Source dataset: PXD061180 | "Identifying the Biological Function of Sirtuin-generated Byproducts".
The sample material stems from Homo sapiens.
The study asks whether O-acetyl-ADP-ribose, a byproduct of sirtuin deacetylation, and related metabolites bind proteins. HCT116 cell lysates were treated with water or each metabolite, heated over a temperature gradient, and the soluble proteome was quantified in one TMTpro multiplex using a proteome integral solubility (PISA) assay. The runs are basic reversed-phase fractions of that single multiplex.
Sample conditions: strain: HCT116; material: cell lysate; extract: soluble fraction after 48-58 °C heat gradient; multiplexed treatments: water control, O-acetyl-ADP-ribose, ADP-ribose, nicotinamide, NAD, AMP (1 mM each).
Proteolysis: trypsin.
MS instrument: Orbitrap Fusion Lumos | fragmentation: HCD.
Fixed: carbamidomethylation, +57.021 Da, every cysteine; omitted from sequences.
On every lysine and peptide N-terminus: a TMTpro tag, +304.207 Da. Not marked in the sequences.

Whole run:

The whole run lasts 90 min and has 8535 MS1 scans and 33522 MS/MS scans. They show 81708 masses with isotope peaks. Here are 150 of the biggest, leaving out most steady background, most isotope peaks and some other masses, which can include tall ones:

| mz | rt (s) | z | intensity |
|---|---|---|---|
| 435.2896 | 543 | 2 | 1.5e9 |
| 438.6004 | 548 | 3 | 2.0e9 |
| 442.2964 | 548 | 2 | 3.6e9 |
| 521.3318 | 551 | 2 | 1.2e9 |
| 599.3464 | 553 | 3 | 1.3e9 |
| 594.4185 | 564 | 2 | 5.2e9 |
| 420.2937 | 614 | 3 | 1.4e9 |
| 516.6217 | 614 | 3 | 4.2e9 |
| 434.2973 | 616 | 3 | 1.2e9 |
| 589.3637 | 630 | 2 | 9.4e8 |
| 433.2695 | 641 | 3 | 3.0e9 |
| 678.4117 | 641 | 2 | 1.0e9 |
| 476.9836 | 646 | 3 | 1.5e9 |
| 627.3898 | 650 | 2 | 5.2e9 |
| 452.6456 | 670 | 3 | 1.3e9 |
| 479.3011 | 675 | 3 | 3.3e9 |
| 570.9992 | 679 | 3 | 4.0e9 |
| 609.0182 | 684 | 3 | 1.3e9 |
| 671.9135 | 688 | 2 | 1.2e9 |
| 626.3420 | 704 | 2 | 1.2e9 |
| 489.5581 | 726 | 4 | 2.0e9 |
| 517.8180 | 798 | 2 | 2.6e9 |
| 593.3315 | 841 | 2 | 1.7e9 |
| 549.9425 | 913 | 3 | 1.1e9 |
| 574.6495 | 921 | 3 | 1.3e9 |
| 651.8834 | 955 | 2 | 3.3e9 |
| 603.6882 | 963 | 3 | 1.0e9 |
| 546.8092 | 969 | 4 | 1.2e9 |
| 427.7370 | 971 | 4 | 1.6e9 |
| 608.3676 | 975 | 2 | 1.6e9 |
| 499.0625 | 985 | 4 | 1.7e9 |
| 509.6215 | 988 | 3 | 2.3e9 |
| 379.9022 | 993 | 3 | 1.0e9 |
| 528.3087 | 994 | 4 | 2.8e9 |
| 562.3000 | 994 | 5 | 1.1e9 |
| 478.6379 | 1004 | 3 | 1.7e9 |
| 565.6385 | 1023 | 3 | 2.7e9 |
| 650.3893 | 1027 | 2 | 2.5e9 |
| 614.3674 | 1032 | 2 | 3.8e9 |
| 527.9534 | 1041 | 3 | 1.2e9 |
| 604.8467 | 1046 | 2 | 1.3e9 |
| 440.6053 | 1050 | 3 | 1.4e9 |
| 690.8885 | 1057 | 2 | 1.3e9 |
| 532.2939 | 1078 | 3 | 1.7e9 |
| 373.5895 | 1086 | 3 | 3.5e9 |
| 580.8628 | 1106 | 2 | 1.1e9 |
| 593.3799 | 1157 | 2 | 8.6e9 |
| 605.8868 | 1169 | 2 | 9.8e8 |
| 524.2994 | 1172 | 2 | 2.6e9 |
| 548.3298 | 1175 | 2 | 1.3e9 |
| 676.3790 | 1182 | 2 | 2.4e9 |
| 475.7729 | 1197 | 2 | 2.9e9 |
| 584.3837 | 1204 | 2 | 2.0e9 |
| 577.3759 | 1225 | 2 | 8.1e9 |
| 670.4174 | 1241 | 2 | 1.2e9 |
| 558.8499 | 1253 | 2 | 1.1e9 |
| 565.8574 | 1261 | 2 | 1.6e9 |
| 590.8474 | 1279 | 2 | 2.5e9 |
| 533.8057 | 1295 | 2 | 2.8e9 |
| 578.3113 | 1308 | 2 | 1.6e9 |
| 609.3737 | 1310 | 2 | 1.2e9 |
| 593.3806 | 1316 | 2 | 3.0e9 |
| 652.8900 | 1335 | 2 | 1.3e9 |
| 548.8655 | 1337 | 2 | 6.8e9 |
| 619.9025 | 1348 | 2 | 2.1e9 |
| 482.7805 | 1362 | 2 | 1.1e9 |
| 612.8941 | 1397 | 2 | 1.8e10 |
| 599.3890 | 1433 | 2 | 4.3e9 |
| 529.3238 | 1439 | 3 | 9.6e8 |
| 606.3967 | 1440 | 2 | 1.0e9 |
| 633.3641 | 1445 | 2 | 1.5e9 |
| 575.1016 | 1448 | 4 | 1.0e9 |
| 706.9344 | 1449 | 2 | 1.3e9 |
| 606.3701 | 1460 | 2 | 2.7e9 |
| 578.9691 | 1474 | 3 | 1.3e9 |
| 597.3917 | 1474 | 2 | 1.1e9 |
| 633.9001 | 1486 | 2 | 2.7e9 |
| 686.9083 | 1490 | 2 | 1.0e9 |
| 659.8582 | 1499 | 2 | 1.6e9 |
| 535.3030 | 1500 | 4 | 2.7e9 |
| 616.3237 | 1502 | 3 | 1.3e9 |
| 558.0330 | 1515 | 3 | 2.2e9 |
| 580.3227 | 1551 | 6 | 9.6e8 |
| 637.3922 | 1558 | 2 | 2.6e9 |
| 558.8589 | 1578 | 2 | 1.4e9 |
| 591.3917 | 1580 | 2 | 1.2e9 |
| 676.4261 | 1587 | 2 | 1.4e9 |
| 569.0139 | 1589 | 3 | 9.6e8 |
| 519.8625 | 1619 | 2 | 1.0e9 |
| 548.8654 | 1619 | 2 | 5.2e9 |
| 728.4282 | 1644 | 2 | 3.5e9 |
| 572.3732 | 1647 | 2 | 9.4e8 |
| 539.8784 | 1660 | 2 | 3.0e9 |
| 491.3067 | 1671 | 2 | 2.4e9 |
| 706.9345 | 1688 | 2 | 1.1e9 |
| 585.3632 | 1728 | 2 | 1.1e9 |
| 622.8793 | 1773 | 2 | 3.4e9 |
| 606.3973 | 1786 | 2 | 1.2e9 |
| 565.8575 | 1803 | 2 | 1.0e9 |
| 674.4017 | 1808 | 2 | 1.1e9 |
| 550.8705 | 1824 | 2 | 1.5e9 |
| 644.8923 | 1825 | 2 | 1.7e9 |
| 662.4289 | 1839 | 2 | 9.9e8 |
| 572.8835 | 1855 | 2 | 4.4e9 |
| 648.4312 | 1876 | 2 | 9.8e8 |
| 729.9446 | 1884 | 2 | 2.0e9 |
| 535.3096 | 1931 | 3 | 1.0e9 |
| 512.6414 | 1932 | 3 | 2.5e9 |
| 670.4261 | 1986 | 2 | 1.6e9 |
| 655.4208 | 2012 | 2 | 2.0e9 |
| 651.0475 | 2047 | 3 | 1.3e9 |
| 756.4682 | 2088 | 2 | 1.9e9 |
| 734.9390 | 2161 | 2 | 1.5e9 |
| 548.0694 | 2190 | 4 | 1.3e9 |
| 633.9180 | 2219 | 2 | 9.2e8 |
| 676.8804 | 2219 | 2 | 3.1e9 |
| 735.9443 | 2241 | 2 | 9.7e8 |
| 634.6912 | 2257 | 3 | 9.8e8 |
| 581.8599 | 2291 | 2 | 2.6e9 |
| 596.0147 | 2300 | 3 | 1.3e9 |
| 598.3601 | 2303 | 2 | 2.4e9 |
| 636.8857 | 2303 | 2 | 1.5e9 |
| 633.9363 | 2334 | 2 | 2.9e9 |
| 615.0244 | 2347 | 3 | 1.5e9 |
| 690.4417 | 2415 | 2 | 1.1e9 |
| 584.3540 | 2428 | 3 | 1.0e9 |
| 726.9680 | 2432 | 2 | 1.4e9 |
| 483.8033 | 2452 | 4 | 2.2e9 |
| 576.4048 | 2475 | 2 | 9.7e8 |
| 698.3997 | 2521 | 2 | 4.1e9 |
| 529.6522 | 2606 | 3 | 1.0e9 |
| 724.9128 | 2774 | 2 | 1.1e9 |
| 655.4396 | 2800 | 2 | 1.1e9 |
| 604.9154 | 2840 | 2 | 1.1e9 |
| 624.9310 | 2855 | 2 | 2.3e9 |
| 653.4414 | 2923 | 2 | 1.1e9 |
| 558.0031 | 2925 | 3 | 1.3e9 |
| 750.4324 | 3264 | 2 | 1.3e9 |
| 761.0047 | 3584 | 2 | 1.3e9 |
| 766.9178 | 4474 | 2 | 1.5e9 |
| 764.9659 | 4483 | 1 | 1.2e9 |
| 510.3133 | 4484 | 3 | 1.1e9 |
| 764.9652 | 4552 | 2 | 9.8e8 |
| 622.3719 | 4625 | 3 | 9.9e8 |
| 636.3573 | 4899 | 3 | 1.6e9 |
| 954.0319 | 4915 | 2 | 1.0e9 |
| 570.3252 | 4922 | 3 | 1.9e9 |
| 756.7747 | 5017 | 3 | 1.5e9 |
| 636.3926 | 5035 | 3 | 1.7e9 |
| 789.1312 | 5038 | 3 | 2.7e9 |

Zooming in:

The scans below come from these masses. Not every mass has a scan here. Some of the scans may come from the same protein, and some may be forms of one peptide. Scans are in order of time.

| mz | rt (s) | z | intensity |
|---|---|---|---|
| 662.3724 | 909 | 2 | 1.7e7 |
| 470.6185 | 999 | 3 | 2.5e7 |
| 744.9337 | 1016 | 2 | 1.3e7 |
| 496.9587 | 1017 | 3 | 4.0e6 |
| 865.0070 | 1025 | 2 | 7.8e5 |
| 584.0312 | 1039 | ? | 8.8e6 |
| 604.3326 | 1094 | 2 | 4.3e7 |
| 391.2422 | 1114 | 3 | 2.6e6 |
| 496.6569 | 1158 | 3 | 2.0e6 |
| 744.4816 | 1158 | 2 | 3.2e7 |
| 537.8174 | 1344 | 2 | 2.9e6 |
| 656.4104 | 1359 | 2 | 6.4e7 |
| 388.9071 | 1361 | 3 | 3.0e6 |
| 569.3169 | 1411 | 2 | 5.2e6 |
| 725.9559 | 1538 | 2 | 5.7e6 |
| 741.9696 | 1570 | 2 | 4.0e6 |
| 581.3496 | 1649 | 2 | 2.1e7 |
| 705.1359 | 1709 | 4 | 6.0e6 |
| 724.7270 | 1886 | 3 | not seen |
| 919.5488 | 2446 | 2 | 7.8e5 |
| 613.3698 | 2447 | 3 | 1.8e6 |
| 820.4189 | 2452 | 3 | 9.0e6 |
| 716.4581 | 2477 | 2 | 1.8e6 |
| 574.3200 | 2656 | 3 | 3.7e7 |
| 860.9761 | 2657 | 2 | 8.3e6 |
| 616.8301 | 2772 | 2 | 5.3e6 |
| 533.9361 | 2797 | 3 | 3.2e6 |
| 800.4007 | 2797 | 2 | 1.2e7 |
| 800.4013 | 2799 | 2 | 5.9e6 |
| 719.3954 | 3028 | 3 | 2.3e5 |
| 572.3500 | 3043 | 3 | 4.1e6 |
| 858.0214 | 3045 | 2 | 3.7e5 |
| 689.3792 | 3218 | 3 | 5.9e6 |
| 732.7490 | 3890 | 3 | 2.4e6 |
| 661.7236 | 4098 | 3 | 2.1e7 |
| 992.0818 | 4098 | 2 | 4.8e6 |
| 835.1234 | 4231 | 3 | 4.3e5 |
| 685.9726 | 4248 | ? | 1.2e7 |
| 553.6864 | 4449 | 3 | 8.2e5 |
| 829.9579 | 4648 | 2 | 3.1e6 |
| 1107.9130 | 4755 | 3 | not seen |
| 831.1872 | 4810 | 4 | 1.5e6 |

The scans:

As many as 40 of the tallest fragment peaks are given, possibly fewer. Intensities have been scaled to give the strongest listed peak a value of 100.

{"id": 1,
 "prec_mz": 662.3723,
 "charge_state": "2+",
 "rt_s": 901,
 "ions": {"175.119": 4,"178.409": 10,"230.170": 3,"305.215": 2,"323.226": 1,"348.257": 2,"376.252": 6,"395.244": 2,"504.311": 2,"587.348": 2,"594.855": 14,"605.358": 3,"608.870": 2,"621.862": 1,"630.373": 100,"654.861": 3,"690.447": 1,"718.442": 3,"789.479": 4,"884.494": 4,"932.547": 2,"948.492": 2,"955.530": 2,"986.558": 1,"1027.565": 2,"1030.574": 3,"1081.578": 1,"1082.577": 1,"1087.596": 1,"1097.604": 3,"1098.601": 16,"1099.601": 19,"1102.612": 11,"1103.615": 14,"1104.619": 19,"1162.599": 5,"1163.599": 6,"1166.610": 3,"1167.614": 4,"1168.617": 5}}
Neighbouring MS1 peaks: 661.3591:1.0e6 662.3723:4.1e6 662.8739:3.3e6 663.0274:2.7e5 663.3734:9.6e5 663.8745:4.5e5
Ranking: {"AQTLAM(+15.99)NVR": "90%"}
Source protein: MHC class I polypeptide-related sequence A (MICA, Q29983)
Peak labels: precursor-CH4SO++ at 630.37, b1 at 376.25, y1 at 175.12, b5 at 789.48, y8-CH4SO at 884.49, b3 at 605.36, b4 at 718.44, b2 at 504.31, b3-H2O at 587.35, a1 at 348.26, y8 at 948.49, cleaved tag at 305.22, b7-CH4SO at 986.56, a4 at 690.45

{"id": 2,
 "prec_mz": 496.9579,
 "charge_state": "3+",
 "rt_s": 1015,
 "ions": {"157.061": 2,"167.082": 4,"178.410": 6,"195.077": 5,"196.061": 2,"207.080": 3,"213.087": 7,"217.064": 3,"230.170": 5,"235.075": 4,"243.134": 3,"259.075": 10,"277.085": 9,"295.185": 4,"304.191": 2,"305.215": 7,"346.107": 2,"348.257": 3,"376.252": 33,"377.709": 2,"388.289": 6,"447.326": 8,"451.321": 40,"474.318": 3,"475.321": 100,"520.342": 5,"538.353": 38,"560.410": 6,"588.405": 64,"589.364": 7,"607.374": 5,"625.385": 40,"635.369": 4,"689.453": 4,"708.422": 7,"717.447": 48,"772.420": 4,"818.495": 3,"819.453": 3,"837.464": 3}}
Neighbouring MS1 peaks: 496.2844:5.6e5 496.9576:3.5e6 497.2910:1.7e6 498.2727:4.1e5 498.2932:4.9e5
Ranking: {"AVIEM(+15.99)SSK": "99%"}
Source protein: Focal adhesion kinase 1 (PTK2, Q05397)
Peak labels: b2 at 475.32, b3 at 588.41, b4 at 717.45, y3 at 625.39, y1 at 451.32, y2 at 538.35, b1 at 376.25, internal EM(+15.99)-H2O at 259.08, internal EM(+15.99) at 277.09, a2 at 447.33, cleaved tag at 305.22, y4-CH4SO at 708.42, a3 at 560.41, y3-H2O at 607.37, y2-H2O at 520.34, a4 at 689.45, y4 at 772.42, internal M(+15.99)S at 235.08, a1 at 348.26, internal IE at 243.13, y5-CH4SO at 837.46, internal M(+15.99)S-H2O at 217.06, internal M(+15.99)S-CO at 207.08, y3-H2O++ at 304.19, y4-H2O++ at 377.71

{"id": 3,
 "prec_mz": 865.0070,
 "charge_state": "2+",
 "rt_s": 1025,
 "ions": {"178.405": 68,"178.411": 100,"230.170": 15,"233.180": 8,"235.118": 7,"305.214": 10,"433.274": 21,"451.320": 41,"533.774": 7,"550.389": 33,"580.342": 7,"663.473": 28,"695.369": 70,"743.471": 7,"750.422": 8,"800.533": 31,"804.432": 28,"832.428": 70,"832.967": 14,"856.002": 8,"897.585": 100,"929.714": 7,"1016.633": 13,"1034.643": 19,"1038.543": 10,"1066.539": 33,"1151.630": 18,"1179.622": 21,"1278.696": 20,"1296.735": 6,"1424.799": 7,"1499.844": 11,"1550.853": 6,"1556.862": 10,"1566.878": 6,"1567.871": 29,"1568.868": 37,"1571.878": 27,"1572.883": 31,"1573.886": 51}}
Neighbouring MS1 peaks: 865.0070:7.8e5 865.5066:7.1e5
Ranking: {"QFDHPHIVK": "99%"}
Source protein: Focal adhesion kinase 1 (PTK2, Q05397)
Peak labels: y5 at 897.59, b3 at 695.37, b4 at 832.43, y1 at 451.32, y2 at 550.39, b6 at 1066.54, y4 at 800.53, a4 at 804.43, y3 at 663.47, b7 at 1179.62, b1 at 433.27, b8 at 1278.70, y6 at 1034.64, a7 at 1151.63, a6 at 1038.54, cleaved tag at 305.21, precursor-H2O++ at 856.00, b6++ at 533.77, b2 at 580.34, internal HP at 235.12, y8 at 1296.74

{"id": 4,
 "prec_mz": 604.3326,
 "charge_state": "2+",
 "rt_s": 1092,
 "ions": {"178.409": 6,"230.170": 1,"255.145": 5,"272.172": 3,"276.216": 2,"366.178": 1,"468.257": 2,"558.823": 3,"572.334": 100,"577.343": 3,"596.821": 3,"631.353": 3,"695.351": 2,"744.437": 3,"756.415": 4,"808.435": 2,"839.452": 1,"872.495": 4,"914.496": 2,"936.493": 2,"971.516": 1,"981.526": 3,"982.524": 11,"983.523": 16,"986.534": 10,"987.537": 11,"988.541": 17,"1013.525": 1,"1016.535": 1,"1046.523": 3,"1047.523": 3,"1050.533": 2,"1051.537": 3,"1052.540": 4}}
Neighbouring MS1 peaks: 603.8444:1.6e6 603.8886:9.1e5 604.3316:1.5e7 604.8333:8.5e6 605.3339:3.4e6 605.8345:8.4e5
Ranking: {"M(+15.99)GWIQPR": "90%"}
Source protein: Ribosome biogenesis protein BOP1 (BOP1, Q14137)
Peak labels: precursor-CH4SO++ at 572.33, y2-NH3 at 255.15, y6 at 756.42, b5-CH4SO at 872.50, b4-CH4SO at 744.44, b3-CH4SO at 631.35, y2 at 272.17, b3 at 695.35, b4 at 808.44, b5 at 936.49

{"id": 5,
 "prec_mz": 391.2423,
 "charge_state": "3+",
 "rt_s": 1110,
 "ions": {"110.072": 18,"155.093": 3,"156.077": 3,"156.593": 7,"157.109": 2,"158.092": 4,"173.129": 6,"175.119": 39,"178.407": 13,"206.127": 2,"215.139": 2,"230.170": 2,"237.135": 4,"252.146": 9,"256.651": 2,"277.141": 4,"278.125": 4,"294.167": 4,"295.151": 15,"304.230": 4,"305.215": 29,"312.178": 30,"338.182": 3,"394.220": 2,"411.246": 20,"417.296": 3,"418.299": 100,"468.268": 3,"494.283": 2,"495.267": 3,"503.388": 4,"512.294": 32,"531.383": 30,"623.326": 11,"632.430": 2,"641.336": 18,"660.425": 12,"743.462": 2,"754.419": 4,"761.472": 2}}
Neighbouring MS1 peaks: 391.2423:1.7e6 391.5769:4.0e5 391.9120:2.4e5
Ranking: {"LLETVHR": "99%"}
Source protein: Histone acetyltransferase type B catalytic subunit (HAT1, O14929)
Peak labels: b1 at 418.30, y1 at 175.12, y4 at 512.29, y2 at 312.18, b2 at 531.38, cleaved tag at 305.22, y3 at 411.25, y5 at 641.34, immonium H at 110.07, y2-NH3 at 295.15, b3 at 660.43, y5-H2O at 623.33, y6+++ at 252.15, y2++ at 156.59, a2 at 503.39, y6 at 754.42, internal VH at 237.14, y1-NH3 at 158.09, y2-H2O at 294.17, y4-NH3 at 495.27, internal TVH at 338.18, y3-NH3 at 394.22, y3++ at 206.13, b4 at 761.47, a3 at 632.43, y1-H2O at 157.11, y4++ at 256.65, b4-H2O at 743.46, y4-H2O at 494.28

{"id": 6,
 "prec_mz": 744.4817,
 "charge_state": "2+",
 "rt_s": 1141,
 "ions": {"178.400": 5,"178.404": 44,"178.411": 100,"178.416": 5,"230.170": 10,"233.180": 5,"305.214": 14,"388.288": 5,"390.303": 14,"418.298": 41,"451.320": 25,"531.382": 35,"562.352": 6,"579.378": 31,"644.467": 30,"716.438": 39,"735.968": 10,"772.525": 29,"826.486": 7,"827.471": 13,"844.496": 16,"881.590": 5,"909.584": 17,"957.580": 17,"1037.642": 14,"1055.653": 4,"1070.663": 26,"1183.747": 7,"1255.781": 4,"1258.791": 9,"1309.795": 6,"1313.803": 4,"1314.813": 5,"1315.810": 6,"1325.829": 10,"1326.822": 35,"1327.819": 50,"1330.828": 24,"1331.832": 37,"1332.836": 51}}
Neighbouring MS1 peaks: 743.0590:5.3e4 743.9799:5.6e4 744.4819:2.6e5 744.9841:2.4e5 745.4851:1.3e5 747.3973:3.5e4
Ranking: {"ILIQHQK": "99%"}
Source protein: BUB3-interacting and GLEBS motif-containing protein ZNF207 (ZNF207, O43670)
Peak labels: b1 at 418.30, y3 at 716.44, b2 at 531.38, y2 at 579.38, b3 at 644.47, b4 at 772.53, y6 at 1070.66, y1 at 451.32, y5 at 957.58, b5 at 909.58, y4 at 844.50, a1 at 390.30, b6 at 1037.64, cleaved tag at 305.21, y4-NH3 at 827.47, precursor-NH3++ at 735.97, y4-H2O at 826.49, y2-NH3 at 562.35, a5 at 881.59

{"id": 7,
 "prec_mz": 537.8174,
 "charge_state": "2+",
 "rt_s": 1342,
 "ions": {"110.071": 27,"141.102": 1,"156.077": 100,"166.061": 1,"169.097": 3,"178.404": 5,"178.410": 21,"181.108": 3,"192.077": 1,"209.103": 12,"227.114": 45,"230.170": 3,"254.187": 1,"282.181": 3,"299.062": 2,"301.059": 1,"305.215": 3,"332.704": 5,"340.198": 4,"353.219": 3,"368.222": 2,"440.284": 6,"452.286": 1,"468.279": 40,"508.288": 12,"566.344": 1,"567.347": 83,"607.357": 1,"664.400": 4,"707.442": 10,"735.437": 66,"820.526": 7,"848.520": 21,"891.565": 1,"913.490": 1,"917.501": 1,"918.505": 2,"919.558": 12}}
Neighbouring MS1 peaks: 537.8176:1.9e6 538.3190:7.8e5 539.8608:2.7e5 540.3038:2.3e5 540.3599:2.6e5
Ranking: {"YVPAIAH": "99%"}
Source protein: Probable serine carboxypeptidase CPVL (CPVL, Q9H3G5)
Peak labels: y1 at 156.08, b2 at 567.35, b4 at 735.44, y2 at 227.11, b1 at 468.28, immonium H at 110.07, b5 at 848.52, y2-H2O at 209.10, y5 at 508.29, b6 at 919.56, a4 at 707.44, a5 at 820.53, a1 at 440.28, y3 at 340.20, b3 at 664.40, internal PAIA at 353.22, internal PAI at 282.18, internal PA at 169.10, cleaved tag at 305.22, y6 at 607.36, internal PA-CO at 141.10, a6 at 891.57

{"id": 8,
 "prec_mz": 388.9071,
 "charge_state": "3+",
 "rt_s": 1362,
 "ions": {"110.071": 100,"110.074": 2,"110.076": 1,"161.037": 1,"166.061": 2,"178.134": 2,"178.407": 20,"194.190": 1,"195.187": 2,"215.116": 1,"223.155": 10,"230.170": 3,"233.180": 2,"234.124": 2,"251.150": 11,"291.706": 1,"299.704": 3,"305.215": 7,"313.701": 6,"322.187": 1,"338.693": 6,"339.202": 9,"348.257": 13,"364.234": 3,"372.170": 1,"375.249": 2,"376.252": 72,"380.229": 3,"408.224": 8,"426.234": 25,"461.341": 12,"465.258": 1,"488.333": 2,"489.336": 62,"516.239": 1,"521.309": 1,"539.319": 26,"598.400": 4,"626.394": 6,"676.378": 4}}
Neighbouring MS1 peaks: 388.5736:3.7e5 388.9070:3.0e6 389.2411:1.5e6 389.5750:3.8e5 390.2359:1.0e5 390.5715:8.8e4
Ranking: unidentified

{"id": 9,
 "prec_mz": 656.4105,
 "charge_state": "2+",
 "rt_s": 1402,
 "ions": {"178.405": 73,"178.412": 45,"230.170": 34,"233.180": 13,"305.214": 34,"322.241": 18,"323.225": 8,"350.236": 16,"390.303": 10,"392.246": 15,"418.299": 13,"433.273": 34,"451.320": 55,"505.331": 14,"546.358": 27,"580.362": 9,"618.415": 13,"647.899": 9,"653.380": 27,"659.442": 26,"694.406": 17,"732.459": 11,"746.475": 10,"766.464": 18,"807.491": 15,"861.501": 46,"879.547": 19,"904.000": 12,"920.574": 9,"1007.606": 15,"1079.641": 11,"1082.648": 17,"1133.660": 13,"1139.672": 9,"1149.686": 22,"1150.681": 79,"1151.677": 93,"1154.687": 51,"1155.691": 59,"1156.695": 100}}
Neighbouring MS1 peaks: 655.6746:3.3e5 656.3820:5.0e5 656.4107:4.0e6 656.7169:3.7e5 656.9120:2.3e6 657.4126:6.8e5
Ranking: {"AGLLSDK": "65%", "something else": "35%"}
Source protein: Zinc transporter ZIP11 (SLC39A11, Q8N1S5), if the peptide is right
Peak labels: y1 at 451.32, b6 at 861.50, b2 at 433.27, cleaved tag at 305.21, y3 at 653.38, b3 at 546.36, b4 at 659.44, y5 at 879.55, y4 at 766.46, b5 at 746.48, precursor-NH3++ at 647.90

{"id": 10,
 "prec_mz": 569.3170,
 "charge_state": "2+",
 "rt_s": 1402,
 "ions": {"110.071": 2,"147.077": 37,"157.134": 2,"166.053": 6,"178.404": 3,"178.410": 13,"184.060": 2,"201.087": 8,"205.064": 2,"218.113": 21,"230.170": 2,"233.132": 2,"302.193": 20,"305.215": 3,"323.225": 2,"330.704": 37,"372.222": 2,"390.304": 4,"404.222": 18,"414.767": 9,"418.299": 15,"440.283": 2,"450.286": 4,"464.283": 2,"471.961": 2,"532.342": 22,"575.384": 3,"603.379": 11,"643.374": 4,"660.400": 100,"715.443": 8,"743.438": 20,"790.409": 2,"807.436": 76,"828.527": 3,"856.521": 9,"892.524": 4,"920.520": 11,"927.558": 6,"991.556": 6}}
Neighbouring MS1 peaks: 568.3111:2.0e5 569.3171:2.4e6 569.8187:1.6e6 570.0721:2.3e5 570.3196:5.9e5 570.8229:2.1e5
Ranking: {"INAGM(+15.99)LAQ": "99%"}
Source protein: Replication protein A 14 kDa subunit (RPA3, P35244)
Peak labels: b4 at 660.40, b5 at 807.44, y1 at 147.08, b2 at 532.34, y2 at 218.11, b5-CH4SO at 743.44, b1 at 418.30, b3 at 603.38, b6 at 920.52, b6-CH4SO at 856.52, y2-NH3 at 201.09, b7-CH4SO at 927.56, b7 at 991.56, a6 at 892.52, a1 at 390.30, b4-NH3 at 643.37, a3 at 575.38, cleaved tag at 305.22, b5-NH3 at 790.41, internal GM(+15.99) at 205.06

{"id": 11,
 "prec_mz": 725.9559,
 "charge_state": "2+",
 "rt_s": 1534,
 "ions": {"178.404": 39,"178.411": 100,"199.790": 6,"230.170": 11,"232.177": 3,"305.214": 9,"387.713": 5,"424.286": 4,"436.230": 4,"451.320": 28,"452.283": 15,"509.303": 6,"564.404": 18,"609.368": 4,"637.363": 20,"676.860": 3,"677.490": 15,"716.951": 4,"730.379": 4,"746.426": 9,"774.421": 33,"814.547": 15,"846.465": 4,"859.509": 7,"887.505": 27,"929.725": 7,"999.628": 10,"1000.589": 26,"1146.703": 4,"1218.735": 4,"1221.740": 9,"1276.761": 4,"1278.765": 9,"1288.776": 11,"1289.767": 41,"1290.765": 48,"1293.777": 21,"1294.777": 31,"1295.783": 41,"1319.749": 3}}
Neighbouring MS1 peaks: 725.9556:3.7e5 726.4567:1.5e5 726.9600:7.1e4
Ranking: {"FGQHLIK": "99%"}
Source protein: Bis(5'-adenosyl)-triphosphatase (FHIT, P49789)
Peak labels: b4 at 774.42, y1 at 451.32, b5 at 887.51, b6 at 1000.59, b3 at 637.36, y2 at 564.40, y4 at 814.55, b1 at 452.28, y3 at 677.49, y6 at 999.63, a4 at 746.43, cleaved tag at 305.21, a5 at 859.51, b2 at 509.30, b4++ at 387.71, a1 at 424.29, precursor-H2O++ at 716.95, a3 at 609.37, internal GQHL at 436.23

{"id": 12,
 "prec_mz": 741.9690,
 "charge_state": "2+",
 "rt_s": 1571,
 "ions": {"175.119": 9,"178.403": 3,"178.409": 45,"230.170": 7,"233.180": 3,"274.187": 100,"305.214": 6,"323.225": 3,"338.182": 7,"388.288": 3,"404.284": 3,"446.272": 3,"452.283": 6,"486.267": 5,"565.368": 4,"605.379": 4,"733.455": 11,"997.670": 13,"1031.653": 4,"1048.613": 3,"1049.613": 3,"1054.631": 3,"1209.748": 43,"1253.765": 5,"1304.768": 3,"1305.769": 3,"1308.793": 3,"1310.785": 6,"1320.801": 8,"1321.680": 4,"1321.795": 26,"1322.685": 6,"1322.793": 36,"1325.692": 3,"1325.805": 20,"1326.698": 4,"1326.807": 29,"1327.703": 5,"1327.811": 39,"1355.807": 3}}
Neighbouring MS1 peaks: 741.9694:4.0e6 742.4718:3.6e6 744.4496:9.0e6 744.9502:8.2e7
Ranking: {"FLKPDVR": "90%"}
Source protein: Focal adhesion kinase 1 (PTK2, Q05397)
Peak labels: y2 at 274.19, b5 at 1209.75, b3 at 997.67, precursor-NH3++ at 733.46, y1 at 175.12, b1 at 452.28, cleaved tag at 305.21, y4 at 486.27, b2 at 565.37, y6 at 1031.65, b5++ at 605.38

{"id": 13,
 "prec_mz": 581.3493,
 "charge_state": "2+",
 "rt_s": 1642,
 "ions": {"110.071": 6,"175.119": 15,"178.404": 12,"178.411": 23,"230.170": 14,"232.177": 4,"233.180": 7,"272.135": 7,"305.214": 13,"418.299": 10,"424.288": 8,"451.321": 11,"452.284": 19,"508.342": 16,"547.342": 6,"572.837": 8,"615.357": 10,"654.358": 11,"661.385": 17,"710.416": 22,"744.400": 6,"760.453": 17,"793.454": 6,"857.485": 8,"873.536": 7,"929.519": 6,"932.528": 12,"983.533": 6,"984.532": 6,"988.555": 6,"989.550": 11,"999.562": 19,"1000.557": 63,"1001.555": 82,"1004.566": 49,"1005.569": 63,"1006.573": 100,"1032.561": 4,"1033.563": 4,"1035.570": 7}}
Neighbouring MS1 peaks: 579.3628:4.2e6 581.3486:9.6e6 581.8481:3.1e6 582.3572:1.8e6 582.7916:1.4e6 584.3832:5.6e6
Ranking: {"LENVLNR": "90%"}
Source protein: Exocyst complex component 2 (EXOC2, Q96KP1)
Peak labels: b4 at 760.45, b3 at 661.39, y1 at 175.12, cleaved tag at 305.21, y5 at 615.36, b1 at 418.30, precursor-NH3++ at 572.84, b5 at 873.54, y2-NH3 at 272.14, b2 at 547.34, y6 at 744.40

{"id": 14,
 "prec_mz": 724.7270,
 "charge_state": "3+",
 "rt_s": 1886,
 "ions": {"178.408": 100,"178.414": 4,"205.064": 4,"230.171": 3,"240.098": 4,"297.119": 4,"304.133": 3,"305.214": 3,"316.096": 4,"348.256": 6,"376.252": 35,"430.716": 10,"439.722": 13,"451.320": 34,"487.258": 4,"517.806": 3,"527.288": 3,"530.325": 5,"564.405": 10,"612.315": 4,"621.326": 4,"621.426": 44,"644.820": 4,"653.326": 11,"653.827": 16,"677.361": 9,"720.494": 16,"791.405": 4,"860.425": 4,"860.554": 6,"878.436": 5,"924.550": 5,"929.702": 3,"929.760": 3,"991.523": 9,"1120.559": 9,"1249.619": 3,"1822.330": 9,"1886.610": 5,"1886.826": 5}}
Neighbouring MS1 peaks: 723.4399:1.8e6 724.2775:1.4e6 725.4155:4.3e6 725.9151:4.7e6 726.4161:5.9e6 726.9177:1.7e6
Ranking: {"APGM(+15.99)NSLEQGM(+15.99)VGLK": "99%"}
Source protein: YTH domain-containing family protein 1 (YTHDF1, Q9BYJ9)
Peak labels: y3 at 621.43, b1 at 376.25, y1 at 451.32, y4 at 720.49, y2 at 564.41, b7 at 991.52, b4 at 677.36, b8 at 1120.56, y6-CH4SO at 860.55, a1 at 348.26, b3 at 530.33, y6 at 924.55, b6 at 878.44, internal GM(+15.99) at 205.06, b5 at 791.41, b6-H2O at 860.43, cleaved tag at 305.21, internal GM(+15.99)V at 304.13

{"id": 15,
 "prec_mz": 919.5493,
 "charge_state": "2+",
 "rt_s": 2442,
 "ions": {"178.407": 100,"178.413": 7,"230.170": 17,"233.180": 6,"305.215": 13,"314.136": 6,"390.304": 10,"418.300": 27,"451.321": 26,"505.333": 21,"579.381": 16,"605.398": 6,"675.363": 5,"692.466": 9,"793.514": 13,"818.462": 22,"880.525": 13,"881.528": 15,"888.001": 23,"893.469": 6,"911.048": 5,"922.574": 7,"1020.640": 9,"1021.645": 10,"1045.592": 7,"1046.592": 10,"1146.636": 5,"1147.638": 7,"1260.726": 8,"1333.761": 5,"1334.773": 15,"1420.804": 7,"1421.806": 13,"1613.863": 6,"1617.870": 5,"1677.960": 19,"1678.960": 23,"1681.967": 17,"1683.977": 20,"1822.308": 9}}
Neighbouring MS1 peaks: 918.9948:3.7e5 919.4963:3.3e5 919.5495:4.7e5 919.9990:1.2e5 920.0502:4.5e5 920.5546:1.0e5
Ranking: {"LSPTDVQTIQK": "99%"}
Source protein: TATA element modulatory factor (TMF1, P82094)
Peak labels: b1 at 418.30, y1 at 451.32, b5 at 818.46, b2 at 505.33, y2 at 579.38, cleaved tag at 305.22, y4 at 793.51, y10 M+1 at 1421.81, a1 at 390.30, y6 M+1 at 1021.65, y6 at 1020.64, y3 at 692.47, y10 at 1420.80, b7 at 1045.59, internal PTD at 314.14, b8 at 1146.64, y9 at 1333.76

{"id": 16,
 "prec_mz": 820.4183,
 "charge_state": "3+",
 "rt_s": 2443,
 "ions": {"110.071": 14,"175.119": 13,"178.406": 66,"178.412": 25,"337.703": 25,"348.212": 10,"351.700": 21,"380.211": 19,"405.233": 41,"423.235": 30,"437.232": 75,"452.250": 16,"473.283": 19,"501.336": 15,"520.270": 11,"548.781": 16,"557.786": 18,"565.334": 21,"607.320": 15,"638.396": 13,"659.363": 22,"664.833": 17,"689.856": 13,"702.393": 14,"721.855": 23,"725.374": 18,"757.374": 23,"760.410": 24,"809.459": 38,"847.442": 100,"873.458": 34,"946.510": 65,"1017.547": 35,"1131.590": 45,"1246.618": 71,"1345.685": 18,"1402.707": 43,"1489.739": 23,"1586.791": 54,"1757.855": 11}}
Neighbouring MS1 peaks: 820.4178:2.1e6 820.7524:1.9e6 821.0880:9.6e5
Ranking: {"M(+15.99)IHGNPSGVDNAVSTWGGALR": "99%"}
Source protein: Mevalonate kinase (MVK, Q03426)
Peak labels: y8 at 847.44, b5++ at 437.23, y12 at 1246.62, y9 at 946.51, y16 at 1586.79, y11 at 1131.59, y14 at 1402.71, b5-CH4SO at 809.46, y10 at 1017.55, b5 at 873.46, y7 at 760.41, b11++ at 721.86, y15 at 1489.74, b12++ at 757.37, y6 at 659.36, b3++ at 351.70, b2 at 565.33, b4++ at 380.21, y5 at 473.28, y13 at 1345.69, b8++ at 557.79, b10++ at 664.83, b1 at 452.25, b8-H2O++ at 548.78, b2-CH4SO at 501.34, b9++ at 607.32, immonium H at 110.07, b3 at 702.39, y1 at 175.12, b3-CH4SO at 638.40, b7-H2O++ at 520.27, y18 at 1757.86

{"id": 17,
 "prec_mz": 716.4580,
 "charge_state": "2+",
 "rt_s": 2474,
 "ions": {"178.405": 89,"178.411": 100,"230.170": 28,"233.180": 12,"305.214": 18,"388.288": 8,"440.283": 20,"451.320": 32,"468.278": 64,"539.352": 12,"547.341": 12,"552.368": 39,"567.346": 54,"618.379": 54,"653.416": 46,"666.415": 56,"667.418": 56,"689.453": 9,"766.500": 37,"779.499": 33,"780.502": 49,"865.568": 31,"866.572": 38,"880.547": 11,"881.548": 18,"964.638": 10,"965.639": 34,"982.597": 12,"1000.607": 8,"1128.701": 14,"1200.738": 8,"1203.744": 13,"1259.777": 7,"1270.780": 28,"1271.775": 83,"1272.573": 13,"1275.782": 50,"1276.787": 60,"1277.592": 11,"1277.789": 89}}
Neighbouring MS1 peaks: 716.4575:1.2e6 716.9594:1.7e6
Ranking: {"YVVLTTK": "99%"}
Source protein: Tissue alpha-L-fucosidase (FUCA1, P04066)
Peak labels: b1 at 468.28, b3 at 666.42, b2 at 567.35, y3 at 653.42, y2 at 552.37, y4 at 766.50, b4 at 779.50, y1 at 451.32, y5 at 865.57, a1 at 440.28, cleaved tag at 305.21, a2 at 539.35, b5 at 880.55, y6 at 964.64

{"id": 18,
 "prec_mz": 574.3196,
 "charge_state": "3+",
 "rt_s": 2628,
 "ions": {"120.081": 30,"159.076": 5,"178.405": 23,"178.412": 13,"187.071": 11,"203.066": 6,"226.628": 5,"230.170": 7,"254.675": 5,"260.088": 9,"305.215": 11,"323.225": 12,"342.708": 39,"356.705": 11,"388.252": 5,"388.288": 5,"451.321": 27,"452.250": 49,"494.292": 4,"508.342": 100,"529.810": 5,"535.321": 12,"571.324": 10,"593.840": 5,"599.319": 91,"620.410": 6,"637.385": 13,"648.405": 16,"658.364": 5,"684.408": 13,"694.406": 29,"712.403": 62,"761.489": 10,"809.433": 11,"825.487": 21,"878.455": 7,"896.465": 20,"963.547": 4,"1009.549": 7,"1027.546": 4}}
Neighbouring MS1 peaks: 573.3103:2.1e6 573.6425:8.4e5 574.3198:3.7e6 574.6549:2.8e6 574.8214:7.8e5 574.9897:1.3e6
Ranking: {"M(+15.99)FILSDGEGK": "99%"}
Source protein: Replication protein A 14 kDa subunit (RPA3, P35244)
Peak labels: y2 at 508.34, b2 at 599.32, b3 at 712.40, b1 at 452.25, immonium F at 120.08, y4 at 694.41, y1 at 451.32, b4 at 825.49, y6 at 896.47, b3-CH4SO at 648.41, a3 at 684.41, y3 at 637.39, b2-CH4SO at 535.32, y5 at 809.43, internal GE at 187.07, cleaved tag at 305.22, b4-CH4SO at 761.49, a2 at 571.32, internal SDG at 260.09, y6-H2O at 878.46, y7 at 1009.55, internal SD at 203.07, internal GE-CO at 159.08, y2++ at 254.68, b6 at 1027.55, b6-CH4SO at 963.55

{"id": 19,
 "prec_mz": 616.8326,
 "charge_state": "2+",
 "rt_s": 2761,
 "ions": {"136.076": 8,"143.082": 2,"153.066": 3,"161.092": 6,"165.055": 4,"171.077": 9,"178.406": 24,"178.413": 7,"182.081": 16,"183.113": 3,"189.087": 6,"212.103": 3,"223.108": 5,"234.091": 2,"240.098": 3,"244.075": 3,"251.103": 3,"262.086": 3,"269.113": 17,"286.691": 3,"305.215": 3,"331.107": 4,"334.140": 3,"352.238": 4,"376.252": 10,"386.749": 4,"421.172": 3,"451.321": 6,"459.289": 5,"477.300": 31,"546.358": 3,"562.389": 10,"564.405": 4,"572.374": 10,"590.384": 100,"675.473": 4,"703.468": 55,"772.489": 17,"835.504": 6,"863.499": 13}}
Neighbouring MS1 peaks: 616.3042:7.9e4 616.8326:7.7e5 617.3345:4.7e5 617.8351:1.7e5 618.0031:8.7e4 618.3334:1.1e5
Ranking: {"ATILCTSY": "99%"}
Source protein: Replication protein A 14 kDa subunit (RPA3, P35244)
Peak labels: b3 at 590.38, b4 at 703.47, b2 at 477.30, y2 at 269.11, y1 at 182.08, b5 at 863.50, b1 at 376.25, b3-H2O at 572.37, a3 at 562.39, internal TS-H2O at 171.08, immonium Y at 136.08, internal TS at 189.09, internal TS-CO at 161.09, a5 at 835.50, b2-H2O at 459.29, a4 at 675.47, cleaved tag at 305.22, y2-H2O at 251.10, internal CT at 262.09, internal CT-H2O at 244.08, internal CT-CO at 234.09

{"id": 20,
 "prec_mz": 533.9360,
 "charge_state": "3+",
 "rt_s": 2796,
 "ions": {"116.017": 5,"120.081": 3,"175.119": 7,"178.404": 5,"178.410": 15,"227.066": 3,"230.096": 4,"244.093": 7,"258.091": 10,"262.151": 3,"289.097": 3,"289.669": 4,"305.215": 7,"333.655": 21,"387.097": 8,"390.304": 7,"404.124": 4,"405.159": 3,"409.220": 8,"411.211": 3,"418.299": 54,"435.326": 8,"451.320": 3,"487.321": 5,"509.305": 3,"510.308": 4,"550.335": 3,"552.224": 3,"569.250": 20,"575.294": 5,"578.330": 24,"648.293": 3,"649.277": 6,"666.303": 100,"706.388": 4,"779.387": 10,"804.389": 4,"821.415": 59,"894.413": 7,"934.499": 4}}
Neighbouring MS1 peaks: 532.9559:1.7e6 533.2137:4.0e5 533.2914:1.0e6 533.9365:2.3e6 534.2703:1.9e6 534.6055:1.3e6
Ranking: {"LCQDLPCFSR": "99%"}
Source protein: Histone acetyltransferase type B catalytic subunit (HAT1, O14929)
Peak labels: y5 at 666.30, b4 at 821.42, b1 at 418.30, b2 at 578.33, y5++ at 333.66, y4 at 569.25, y6 at 779.39, internal PC at 258.09, y3 at 409.22, cleaved tag at 305.22, a1 at 390.30, y7 at 894.41, y1 at 175.12, internal QD at 244.09, y5-NH3 at 649.28, internal CQD at 404.12, b5 at 934.50, internal PC-CO at 230.10, b3 at 706.39, b4-NH3 at 804.39, a2 at 550.34, internal PCF at 405.16, y2 at 262.15, immonium F at 120.08, y4-NH3 at 552.22, y5-H2O at 648.29, internal CQ at 289.10

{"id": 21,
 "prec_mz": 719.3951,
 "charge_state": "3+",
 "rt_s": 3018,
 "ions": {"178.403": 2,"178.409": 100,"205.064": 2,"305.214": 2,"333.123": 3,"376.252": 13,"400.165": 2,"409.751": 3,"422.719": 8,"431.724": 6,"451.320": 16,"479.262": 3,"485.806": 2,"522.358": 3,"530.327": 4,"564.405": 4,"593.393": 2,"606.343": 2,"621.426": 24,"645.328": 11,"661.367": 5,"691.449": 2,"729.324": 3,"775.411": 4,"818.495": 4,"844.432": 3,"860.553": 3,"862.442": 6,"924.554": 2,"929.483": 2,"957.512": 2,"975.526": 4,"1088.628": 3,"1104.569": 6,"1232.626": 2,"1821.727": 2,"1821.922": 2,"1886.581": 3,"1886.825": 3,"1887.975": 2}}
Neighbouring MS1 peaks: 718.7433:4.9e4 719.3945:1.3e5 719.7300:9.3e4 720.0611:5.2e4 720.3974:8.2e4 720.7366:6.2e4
Relative to scan 14, this peptide measures about 16.00 Da lighter. The peaks in common include scan 14's b1, b3, y1, y2, y3 and y6. Moved by the same mass: scan 14's b4 to 661.37, b5 to 775.41, b6 to 862.44, b7 to 975.53, b8 to 1104.57.
Ranking: {"APGMNSLEQGM(+15.99)VGLK": "99%"}
Source protein: YTH domain-containing family protein 1 (YTHDF1, Q9BYJ9)
Peak labels: y3 at 621.43, y1 at 451.32, b1 at 376.25, b6 at 862.44, b8 at 1104.57, b4 at 661.37, b5 at 775.41, y2 at 564.41, b3 at 530.33, b7 at 975.53, y6-CH4SO at 860.55, internal MNS at 333.12, b6-H2O at 844.43, cleaved tag at 305.21, internal PGMN at 400.17, b7-H2O at 957.51, y6 at 924.55, b9 at 1232.63

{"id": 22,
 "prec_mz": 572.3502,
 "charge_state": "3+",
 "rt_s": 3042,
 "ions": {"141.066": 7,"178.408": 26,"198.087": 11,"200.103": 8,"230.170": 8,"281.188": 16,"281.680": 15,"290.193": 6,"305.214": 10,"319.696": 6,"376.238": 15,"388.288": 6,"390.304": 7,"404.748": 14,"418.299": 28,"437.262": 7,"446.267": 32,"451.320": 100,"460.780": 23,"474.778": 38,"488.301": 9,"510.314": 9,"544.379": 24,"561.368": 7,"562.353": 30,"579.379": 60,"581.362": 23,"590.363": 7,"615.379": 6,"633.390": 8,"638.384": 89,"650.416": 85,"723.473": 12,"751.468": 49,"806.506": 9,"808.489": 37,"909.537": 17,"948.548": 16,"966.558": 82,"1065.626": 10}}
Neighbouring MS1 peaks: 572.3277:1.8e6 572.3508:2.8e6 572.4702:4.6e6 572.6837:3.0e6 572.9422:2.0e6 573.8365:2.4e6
Ranking: {"LYGLGTGVAQK": "99%"}
Source protein: CCR4-NOT transcription complex subunit 8 (CNOT8, Q9UFF9)
Peak labels: y1 at 451.32, b3 at 638.38, y3 at 650.42, b7 at 966.56, y2 at 579.38, b4 at 751.47, b5 at 808.49, y2-NH3 at 562.35, b1 at 418.30, b2 at 581.36, b6 at 909.54, b7-H2O at 948.55, y2-NH3++ at 281.68, a4 at 723.47, b8 at 1065.63, cleaved tag at 305.21, y5 at 806.51, internal AQ at 200.10, y3-NH3 at 633.39, y2-H2O at 561.37, a1 at 390.30, y2++ at 290.19

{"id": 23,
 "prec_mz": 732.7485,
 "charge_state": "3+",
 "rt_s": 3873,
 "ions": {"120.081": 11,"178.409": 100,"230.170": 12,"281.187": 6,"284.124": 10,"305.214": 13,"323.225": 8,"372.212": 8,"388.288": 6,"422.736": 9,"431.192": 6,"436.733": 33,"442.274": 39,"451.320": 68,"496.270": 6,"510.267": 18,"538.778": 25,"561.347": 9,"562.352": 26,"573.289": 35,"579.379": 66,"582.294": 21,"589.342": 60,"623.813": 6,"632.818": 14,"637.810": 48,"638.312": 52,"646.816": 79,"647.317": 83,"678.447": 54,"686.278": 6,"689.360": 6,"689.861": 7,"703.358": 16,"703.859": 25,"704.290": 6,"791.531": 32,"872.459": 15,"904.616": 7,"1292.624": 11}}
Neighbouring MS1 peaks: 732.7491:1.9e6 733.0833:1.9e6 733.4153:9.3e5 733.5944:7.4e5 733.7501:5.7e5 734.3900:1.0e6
Ranking: {"HFPGEFGSEILVQK": "99%"}
Source protein: Deubiquitinating protein VCPIP1 (VCPIP1, Q96JH7)
Peak labels: b9++ M+1 at 647.32, b9++ at 646.82, y1 at 451.32, y2 at 579.38, b2 at 589.34, y3 at 678.45, b9-H2O++ M+1 at 638.31, b9-H2O++ at 637.81, b1 at 442.27, b8-H2O++ at 573.29, b5++ at 436.73, y4 at 791.53, y2-NH3 at 562.35, b10++ M+1 at 703.86, b7++ at 538.78, b8++ at 582.29, b6++ at 510.27, b10++ at 703.36, b5 at 872.46, cleaved tag at 305.21, b9 at 1292.62, immonium F at 120.08, internal PGE at 284.12, a2 at 561.35, b4++ at 372.21, y5 at 904.62, internal FPGE at 431.19

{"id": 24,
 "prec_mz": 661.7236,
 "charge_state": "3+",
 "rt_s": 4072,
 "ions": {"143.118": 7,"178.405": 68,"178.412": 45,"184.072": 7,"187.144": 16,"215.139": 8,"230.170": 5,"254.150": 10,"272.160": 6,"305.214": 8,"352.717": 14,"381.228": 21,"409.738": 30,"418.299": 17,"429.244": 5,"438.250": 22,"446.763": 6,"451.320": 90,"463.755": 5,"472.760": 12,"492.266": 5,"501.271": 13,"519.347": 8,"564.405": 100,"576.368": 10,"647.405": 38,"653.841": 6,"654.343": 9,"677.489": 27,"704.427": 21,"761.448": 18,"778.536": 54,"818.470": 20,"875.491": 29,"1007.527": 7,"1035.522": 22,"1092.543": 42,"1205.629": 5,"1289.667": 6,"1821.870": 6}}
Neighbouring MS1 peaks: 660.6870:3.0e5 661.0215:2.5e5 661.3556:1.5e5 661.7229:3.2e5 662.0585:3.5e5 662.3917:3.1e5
Ranking: {"LTGAGGGGCGITLLK": "99%"}
Source protein: Mevalonate kinase (MVK, Q03426)
Peak labels: y2 at 564.41, y1 at 451.32, y4 at 778.54, b10 at 1092.54, b4 at 647.41, b8 at 875.49, y3 at 677.49, b9 at 1035.52, b5 at 704.43, b7 at 818.47, b6 at 761.45, b1 at 418.30, internal IT-CO at 187.14, b3 at 576.37, internal GIT-H2O at 254.15, internal IT at 215.14, b2 at 519.35, cleaved tag at 305.21, a9 at 1007.53, internal GIT at 272.16, b11 at 1205.63

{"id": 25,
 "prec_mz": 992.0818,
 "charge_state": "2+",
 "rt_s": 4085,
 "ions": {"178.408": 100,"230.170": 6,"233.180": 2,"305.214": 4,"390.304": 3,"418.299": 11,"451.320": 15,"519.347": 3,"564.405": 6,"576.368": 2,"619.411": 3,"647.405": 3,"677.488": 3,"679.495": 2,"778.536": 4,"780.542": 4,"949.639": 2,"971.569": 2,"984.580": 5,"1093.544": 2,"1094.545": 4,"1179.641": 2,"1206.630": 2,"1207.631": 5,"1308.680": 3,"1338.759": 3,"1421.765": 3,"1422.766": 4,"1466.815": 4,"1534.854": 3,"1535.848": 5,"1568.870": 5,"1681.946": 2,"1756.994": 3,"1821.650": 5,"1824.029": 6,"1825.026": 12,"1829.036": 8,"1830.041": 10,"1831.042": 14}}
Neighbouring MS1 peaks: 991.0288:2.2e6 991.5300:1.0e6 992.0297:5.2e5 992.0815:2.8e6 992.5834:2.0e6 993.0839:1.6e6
Same neutral mass as scan 24, in a different charge state and at about the same time. Shared peaks include scan 24's b1, b2, b3, b4, y1, y2, y3 and y4.
Ranking: {"LTGAGGGGCGITLLK": "99%"}
Source protein: Mevalonate kinase (MVK, Q03426)
Peak labels: y1 at 451.32, b1 at 418.30, y2 at 564.41, cleaved tag at 305.21, y4 at 778.54, a1 at 390.30, y3 at 677.49, a4 at 619.41, b4 at 647.41, b2 at 519.35, b3 at 576.37

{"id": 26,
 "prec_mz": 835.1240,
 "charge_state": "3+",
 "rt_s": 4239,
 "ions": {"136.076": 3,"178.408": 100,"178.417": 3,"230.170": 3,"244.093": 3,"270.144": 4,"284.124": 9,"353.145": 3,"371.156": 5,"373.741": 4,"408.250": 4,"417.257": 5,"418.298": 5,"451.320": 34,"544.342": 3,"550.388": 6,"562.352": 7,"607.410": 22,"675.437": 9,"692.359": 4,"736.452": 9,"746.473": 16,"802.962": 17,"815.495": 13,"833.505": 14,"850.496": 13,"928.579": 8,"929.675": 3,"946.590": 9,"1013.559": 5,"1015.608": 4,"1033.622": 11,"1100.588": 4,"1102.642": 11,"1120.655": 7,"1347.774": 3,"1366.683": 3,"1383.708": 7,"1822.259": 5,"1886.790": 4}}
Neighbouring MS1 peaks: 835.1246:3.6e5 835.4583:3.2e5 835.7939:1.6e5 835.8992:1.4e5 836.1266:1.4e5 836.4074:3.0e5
Ranking: {"LGSLASLSSPADSYNEGVK": "99%"}
Source protein: Focal adhesion kinase 1 (PTK2, Q05397)
Peak labels: y1 at 451.32, y3 at 607.41, b5 at 746.47, b6 at 833.51, b6-H2O at 815.50, y5 at 850.50, b9-H2O at 1102.64, b8 at 1033.62, b4 at 675.44, y4 at 736.45, internal PAD at 284.12, b7 at 946.59, b7-H2O at 928.58, b3 at 562.35, y10 at 1383.71, b9 at 1120.66, y2 at 550.39, y6 at 1013.56, internal SPAD at 371.16, b1 at 418.30, y10++ at 692.36, b8-H2O at 1015.61, y7 at 1100.59, immonium Y at 136.08, internal NE at 244.09, b3-H2O at 544.34, y10-NH3 at 1366.68

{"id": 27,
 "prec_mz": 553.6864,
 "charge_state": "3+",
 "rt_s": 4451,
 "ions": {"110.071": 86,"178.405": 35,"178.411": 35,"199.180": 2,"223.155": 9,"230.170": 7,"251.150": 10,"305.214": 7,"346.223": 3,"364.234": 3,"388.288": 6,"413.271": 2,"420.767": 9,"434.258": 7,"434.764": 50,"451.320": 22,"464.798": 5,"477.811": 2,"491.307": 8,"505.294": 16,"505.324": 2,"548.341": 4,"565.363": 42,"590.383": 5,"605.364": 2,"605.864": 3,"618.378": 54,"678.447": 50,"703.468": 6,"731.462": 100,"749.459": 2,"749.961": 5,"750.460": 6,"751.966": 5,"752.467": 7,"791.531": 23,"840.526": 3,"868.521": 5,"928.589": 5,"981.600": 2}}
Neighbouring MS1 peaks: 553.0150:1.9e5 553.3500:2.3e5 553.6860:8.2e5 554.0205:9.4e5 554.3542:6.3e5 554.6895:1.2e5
Ranking: {"EALLHLLNK": "99%"}
Source protein: Zinc finger FYVE domain-containing protein 26 (ZFYVE26, Q68DK2)
Peak labels: b4 at 731.46, immonium H at 110.07, b3 at 618.38, y3 at 678.45, b5++ at 434.76, y2 at 565.36, y4 at 791.53, y1 at 451.32, b2 at 505.29, internal LH at 251.15, internal LH-CO at 223.16, b6++ at 491.31, cleaved tag at 305.21, b1 at 434.26, a4 at 703.47, y5 at 928.59, a3 at 590.38, b5 at 868.52, y5++ at 464.80, y2-NH3 at 548.34, internal LLH at 364.23, a5 at 840.53, b6 at 981.60

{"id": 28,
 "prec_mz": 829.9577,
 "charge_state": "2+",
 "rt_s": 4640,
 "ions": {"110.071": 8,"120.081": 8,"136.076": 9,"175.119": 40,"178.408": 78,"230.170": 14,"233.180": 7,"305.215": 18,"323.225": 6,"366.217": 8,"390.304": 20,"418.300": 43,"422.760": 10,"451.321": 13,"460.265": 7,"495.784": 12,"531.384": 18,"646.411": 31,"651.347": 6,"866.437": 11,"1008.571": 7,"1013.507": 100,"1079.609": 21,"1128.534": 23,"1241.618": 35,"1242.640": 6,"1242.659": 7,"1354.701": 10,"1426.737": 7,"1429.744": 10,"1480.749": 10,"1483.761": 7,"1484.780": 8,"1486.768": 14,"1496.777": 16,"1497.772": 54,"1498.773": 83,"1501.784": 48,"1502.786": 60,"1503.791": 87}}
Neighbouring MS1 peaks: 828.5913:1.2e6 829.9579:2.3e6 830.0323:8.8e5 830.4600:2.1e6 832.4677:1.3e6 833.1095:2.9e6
Ranking: {"LIDFGSAAYLER": "99%"}
Source protein: PAS domain-containing serine/threonine-protein kinase (PASK, Q96RG2)
Peak labels: y9 at 1013.51, b1 at 418.30, y1 at 175.12, y11 at 1241.62, b3 at 646.41, y10 at 1128.53, b8 at 1079.61, a1 at 390.30, b2 at 531.38, cleaved tag at 305.22, y8 at 866.44, immonium Y at 136.08, immonium F at 120.08, b7 at 1008.57, y5 at 651.35

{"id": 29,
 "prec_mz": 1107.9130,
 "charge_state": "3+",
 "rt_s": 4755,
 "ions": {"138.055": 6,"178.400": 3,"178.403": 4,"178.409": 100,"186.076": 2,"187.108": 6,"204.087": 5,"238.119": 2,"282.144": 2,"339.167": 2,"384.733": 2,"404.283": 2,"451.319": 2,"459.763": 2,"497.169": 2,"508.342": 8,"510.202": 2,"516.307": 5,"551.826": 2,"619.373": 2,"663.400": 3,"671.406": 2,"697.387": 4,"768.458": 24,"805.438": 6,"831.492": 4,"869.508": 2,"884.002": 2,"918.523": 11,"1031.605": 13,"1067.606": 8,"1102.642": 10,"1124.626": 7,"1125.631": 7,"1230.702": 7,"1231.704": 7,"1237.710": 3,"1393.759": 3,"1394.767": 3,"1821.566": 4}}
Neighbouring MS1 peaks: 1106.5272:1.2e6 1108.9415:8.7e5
Ranking: {"VTNGELLAQYM(+15.99)ADAASELGPTTPYGK": "99%"}
Source protein: Endophilin-B2 (SH3GLB2, Q9NR46)
Peak labels: y4 at 768.46, b7 at 1031.61, b6 at 918.52, b8 at 1102.64, y7 at 1067.61, y2 at 508.34, y8 M+1 at 1125.63, y8 at 1124.63, b9 M+1 at 1231.70, b9 at 1230.70, b5 at 805.44, y9 at 1237.71, b10 M+1 at 1394.77, b10 at 1393.76, y3 at 671.41, y5 at 869.51, b1 at 404.28, y4++ at 384.73, b3 at 619.37, internal YM(+15.99)AD at 497.17, y1 at 451.32, internal AQYM(+15.99) at 510.20

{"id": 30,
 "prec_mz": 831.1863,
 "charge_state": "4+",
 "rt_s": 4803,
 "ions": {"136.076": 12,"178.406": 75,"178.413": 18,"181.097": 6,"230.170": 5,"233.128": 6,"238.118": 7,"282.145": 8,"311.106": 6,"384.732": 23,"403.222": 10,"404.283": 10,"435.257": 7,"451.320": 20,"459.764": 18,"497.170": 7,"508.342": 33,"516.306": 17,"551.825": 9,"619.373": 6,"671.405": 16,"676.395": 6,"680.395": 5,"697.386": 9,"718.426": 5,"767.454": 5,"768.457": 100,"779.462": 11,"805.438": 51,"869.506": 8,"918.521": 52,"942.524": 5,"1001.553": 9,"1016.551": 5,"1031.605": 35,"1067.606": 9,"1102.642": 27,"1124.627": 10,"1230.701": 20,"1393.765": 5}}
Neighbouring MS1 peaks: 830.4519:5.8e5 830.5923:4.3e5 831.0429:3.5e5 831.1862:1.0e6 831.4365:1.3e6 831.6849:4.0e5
The same neutral mass as scan 29, at another charge. Recurring here: that scan's y1, y2, y3, y4, y4++, y5, y7 and y8.
Ranking: {"VTNGELLAQYM(+15.99)ADAASELGPTTPYGK": "99%"}
Source protein: Endophilin-B2 (SH3GLB2, Q9NR46)
Peak labels: y4 at 768.46, b6 at 918.52, b5 at 805.44, b7 at 1031.61, y2 at 508.34, b8 at 1102.64, y4++ at 384.73, y1 at 451.32, b9 at 1230.70, y3 at 671.41, immonium Y at 136.08, b1 at 404.28, y8 at 1124.63, y7 at 1067.61, y5 at 869.51, internal YM(+15.99)AD at 497.17, y5++ at 435.26, b4 at 676.40, internal YM(+15.99) at 311.11, b3 at 619.37, b10 at 1393.77

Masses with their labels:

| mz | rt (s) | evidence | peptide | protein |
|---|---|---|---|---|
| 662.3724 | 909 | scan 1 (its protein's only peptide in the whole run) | AQTLAM(+15.99)NVR | MICA (rests on one peptide) |
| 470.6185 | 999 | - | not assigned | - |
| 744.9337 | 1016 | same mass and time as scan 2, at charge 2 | AVIEM(+15.99)SSK | PTK2 |
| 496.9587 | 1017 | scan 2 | AVIEM(+15.99)SSK | PTK2 |
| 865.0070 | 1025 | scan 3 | QFDHPHIVK | PTK2 |
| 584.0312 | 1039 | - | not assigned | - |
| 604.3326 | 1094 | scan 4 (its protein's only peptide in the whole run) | M(+15.99)GWIQPR | BOP1 (rests on one peptide) |
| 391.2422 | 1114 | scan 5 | LLETVHR | HAT1 |
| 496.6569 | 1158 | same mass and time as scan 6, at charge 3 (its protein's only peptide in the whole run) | ILIQHQK | ZNF207 (rests on one peptide) |
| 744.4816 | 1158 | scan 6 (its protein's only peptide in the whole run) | ILIQHQK | ZNF207 (rests on one peptide) |
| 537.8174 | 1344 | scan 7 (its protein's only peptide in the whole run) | YVPAIAH | CPVL (rests on one peptide) |
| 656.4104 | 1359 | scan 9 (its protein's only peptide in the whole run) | AGLLSDK (uncertain) | SLC39A11, if the peptide is right (rests on one peptide) |
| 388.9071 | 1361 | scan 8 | not assigned | - |
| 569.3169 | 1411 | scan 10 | INAGM(+15.99)LAQ | RPA3 |
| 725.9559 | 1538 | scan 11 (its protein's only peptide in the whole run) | FGQHLIK | FHIT (rests on one peptide) |
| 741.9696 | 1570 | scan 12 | FLKPDVR | PTK2 |
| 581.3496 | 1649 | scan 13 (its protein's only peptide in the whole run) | LENVLNR | EXOC2 (rests on one peptide) |
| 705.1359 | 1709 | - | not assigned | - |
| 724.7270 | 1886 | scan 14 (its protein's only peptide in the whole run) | APGM(+15.99)NSLEQGM(+15.99)VGLK | YTHDF1 (rests on one peptide) |
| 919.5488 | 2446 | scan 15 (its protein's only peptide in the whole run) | LSPTDVQTIQK | TMF1 (rests on one peptide) |
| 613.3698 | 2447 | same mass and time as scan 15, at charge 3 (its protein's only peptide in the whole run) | LSPTDVQTIQK | TMF1 (rests on one peptide) |
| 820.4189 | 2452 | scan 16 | M(+15.99)IHGNPSGVDNAVSTWGGALR | MVK |
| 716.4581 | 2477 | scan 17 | YVVLTTK | FUCA1 |
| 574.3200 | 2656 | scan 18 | M(+15.99)FILSDGEGK | RPA3 |
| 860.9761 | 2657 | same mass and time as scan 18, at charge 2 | M(+15.99)FILSDGEGK | RPA3 |
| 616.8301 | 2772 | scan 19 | ATILCTSY | RPA3 |
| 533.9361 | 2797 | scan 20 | LCQDLPCFSR | HAT1 |
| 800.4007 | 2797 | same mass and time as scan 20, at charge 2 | LCQDLPCFSR | HAT1 |
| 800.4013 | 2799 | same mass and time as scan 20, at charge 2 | LCQDLPCFSR | HAT1 |
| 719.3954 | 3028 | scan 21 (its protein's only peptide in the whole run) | APGMNSLEQGM(+15.99)VGLK | YTHDF1 (rests on one peptide) |
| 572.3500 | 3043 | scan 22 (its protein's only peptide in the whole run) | LYGLGTGVAQK | CNOT8 (rests on one peptide) |
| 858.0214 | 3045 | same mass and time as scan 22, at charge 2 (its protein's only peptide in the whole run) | LYGLGTGVAQK | CNOT8 (rests on one peptide) |
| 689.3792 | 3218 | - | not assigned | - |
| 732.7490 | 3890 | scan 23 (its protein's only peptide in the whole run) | HFPGEFGSEILVQK | VCPIP1 (rests on one peptide) |
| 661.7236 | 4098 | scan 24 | LTGAGGGGCGITLLK | MVK |
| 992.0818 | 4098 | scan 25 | LTGAGGGGCGITLLK | MVK |
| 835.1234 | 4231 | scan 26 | LGSLASLSSPADSYNEGVK | PTK2 |
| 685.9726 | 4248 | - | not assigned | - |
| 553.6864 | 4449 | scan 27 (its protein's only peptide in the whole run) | EALLHLLNK | ZFYVE26 (rests on one peptide) |
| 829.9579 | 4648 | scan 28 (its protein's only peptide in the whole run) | LIDFGSAAYLER | PASK (rests on one peptide) |
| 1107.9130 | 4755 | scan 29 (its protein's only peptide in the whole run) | VTNGELLAQYM(+15.99)ADAASELGPTTPYGK | SH3GLB2 (rests on one peptide) |
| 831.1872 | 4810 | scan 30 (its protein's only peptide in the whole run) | VTNGELLAQYM(+15.99)ADAASELGPTTPYGK | SH3GLB2 (rests on one peptide) |

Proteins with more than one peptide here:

- Scans 2, 3, 12 and 26: 4 peptides of Focal adhesion kinase 1 (PTK2, Q05397). These scans cover residues 477-485, 832-838, 885-903 and 934-941 of its 1052 residues.
- Scans 5 and 20: 2 peptides of Histone acetyltransferase type B catalytic subunit (HAT1, O14929). These scans cover residues 256-262 and 293-302 of its 419 residues.
- Scans 10, 18 and 19: 3 peptides of Replication protein A 14 kDa subunit (RPA3, P35244). These scans cover residues 12-19, 40-49 and 77-84 of its 121 residues.
- Scans 16, 24 and 25: 2 peptides of Mevalonate kinase (MVK, Q03426). These scans cover residues 195-215 and 331-345 of its 396 residues.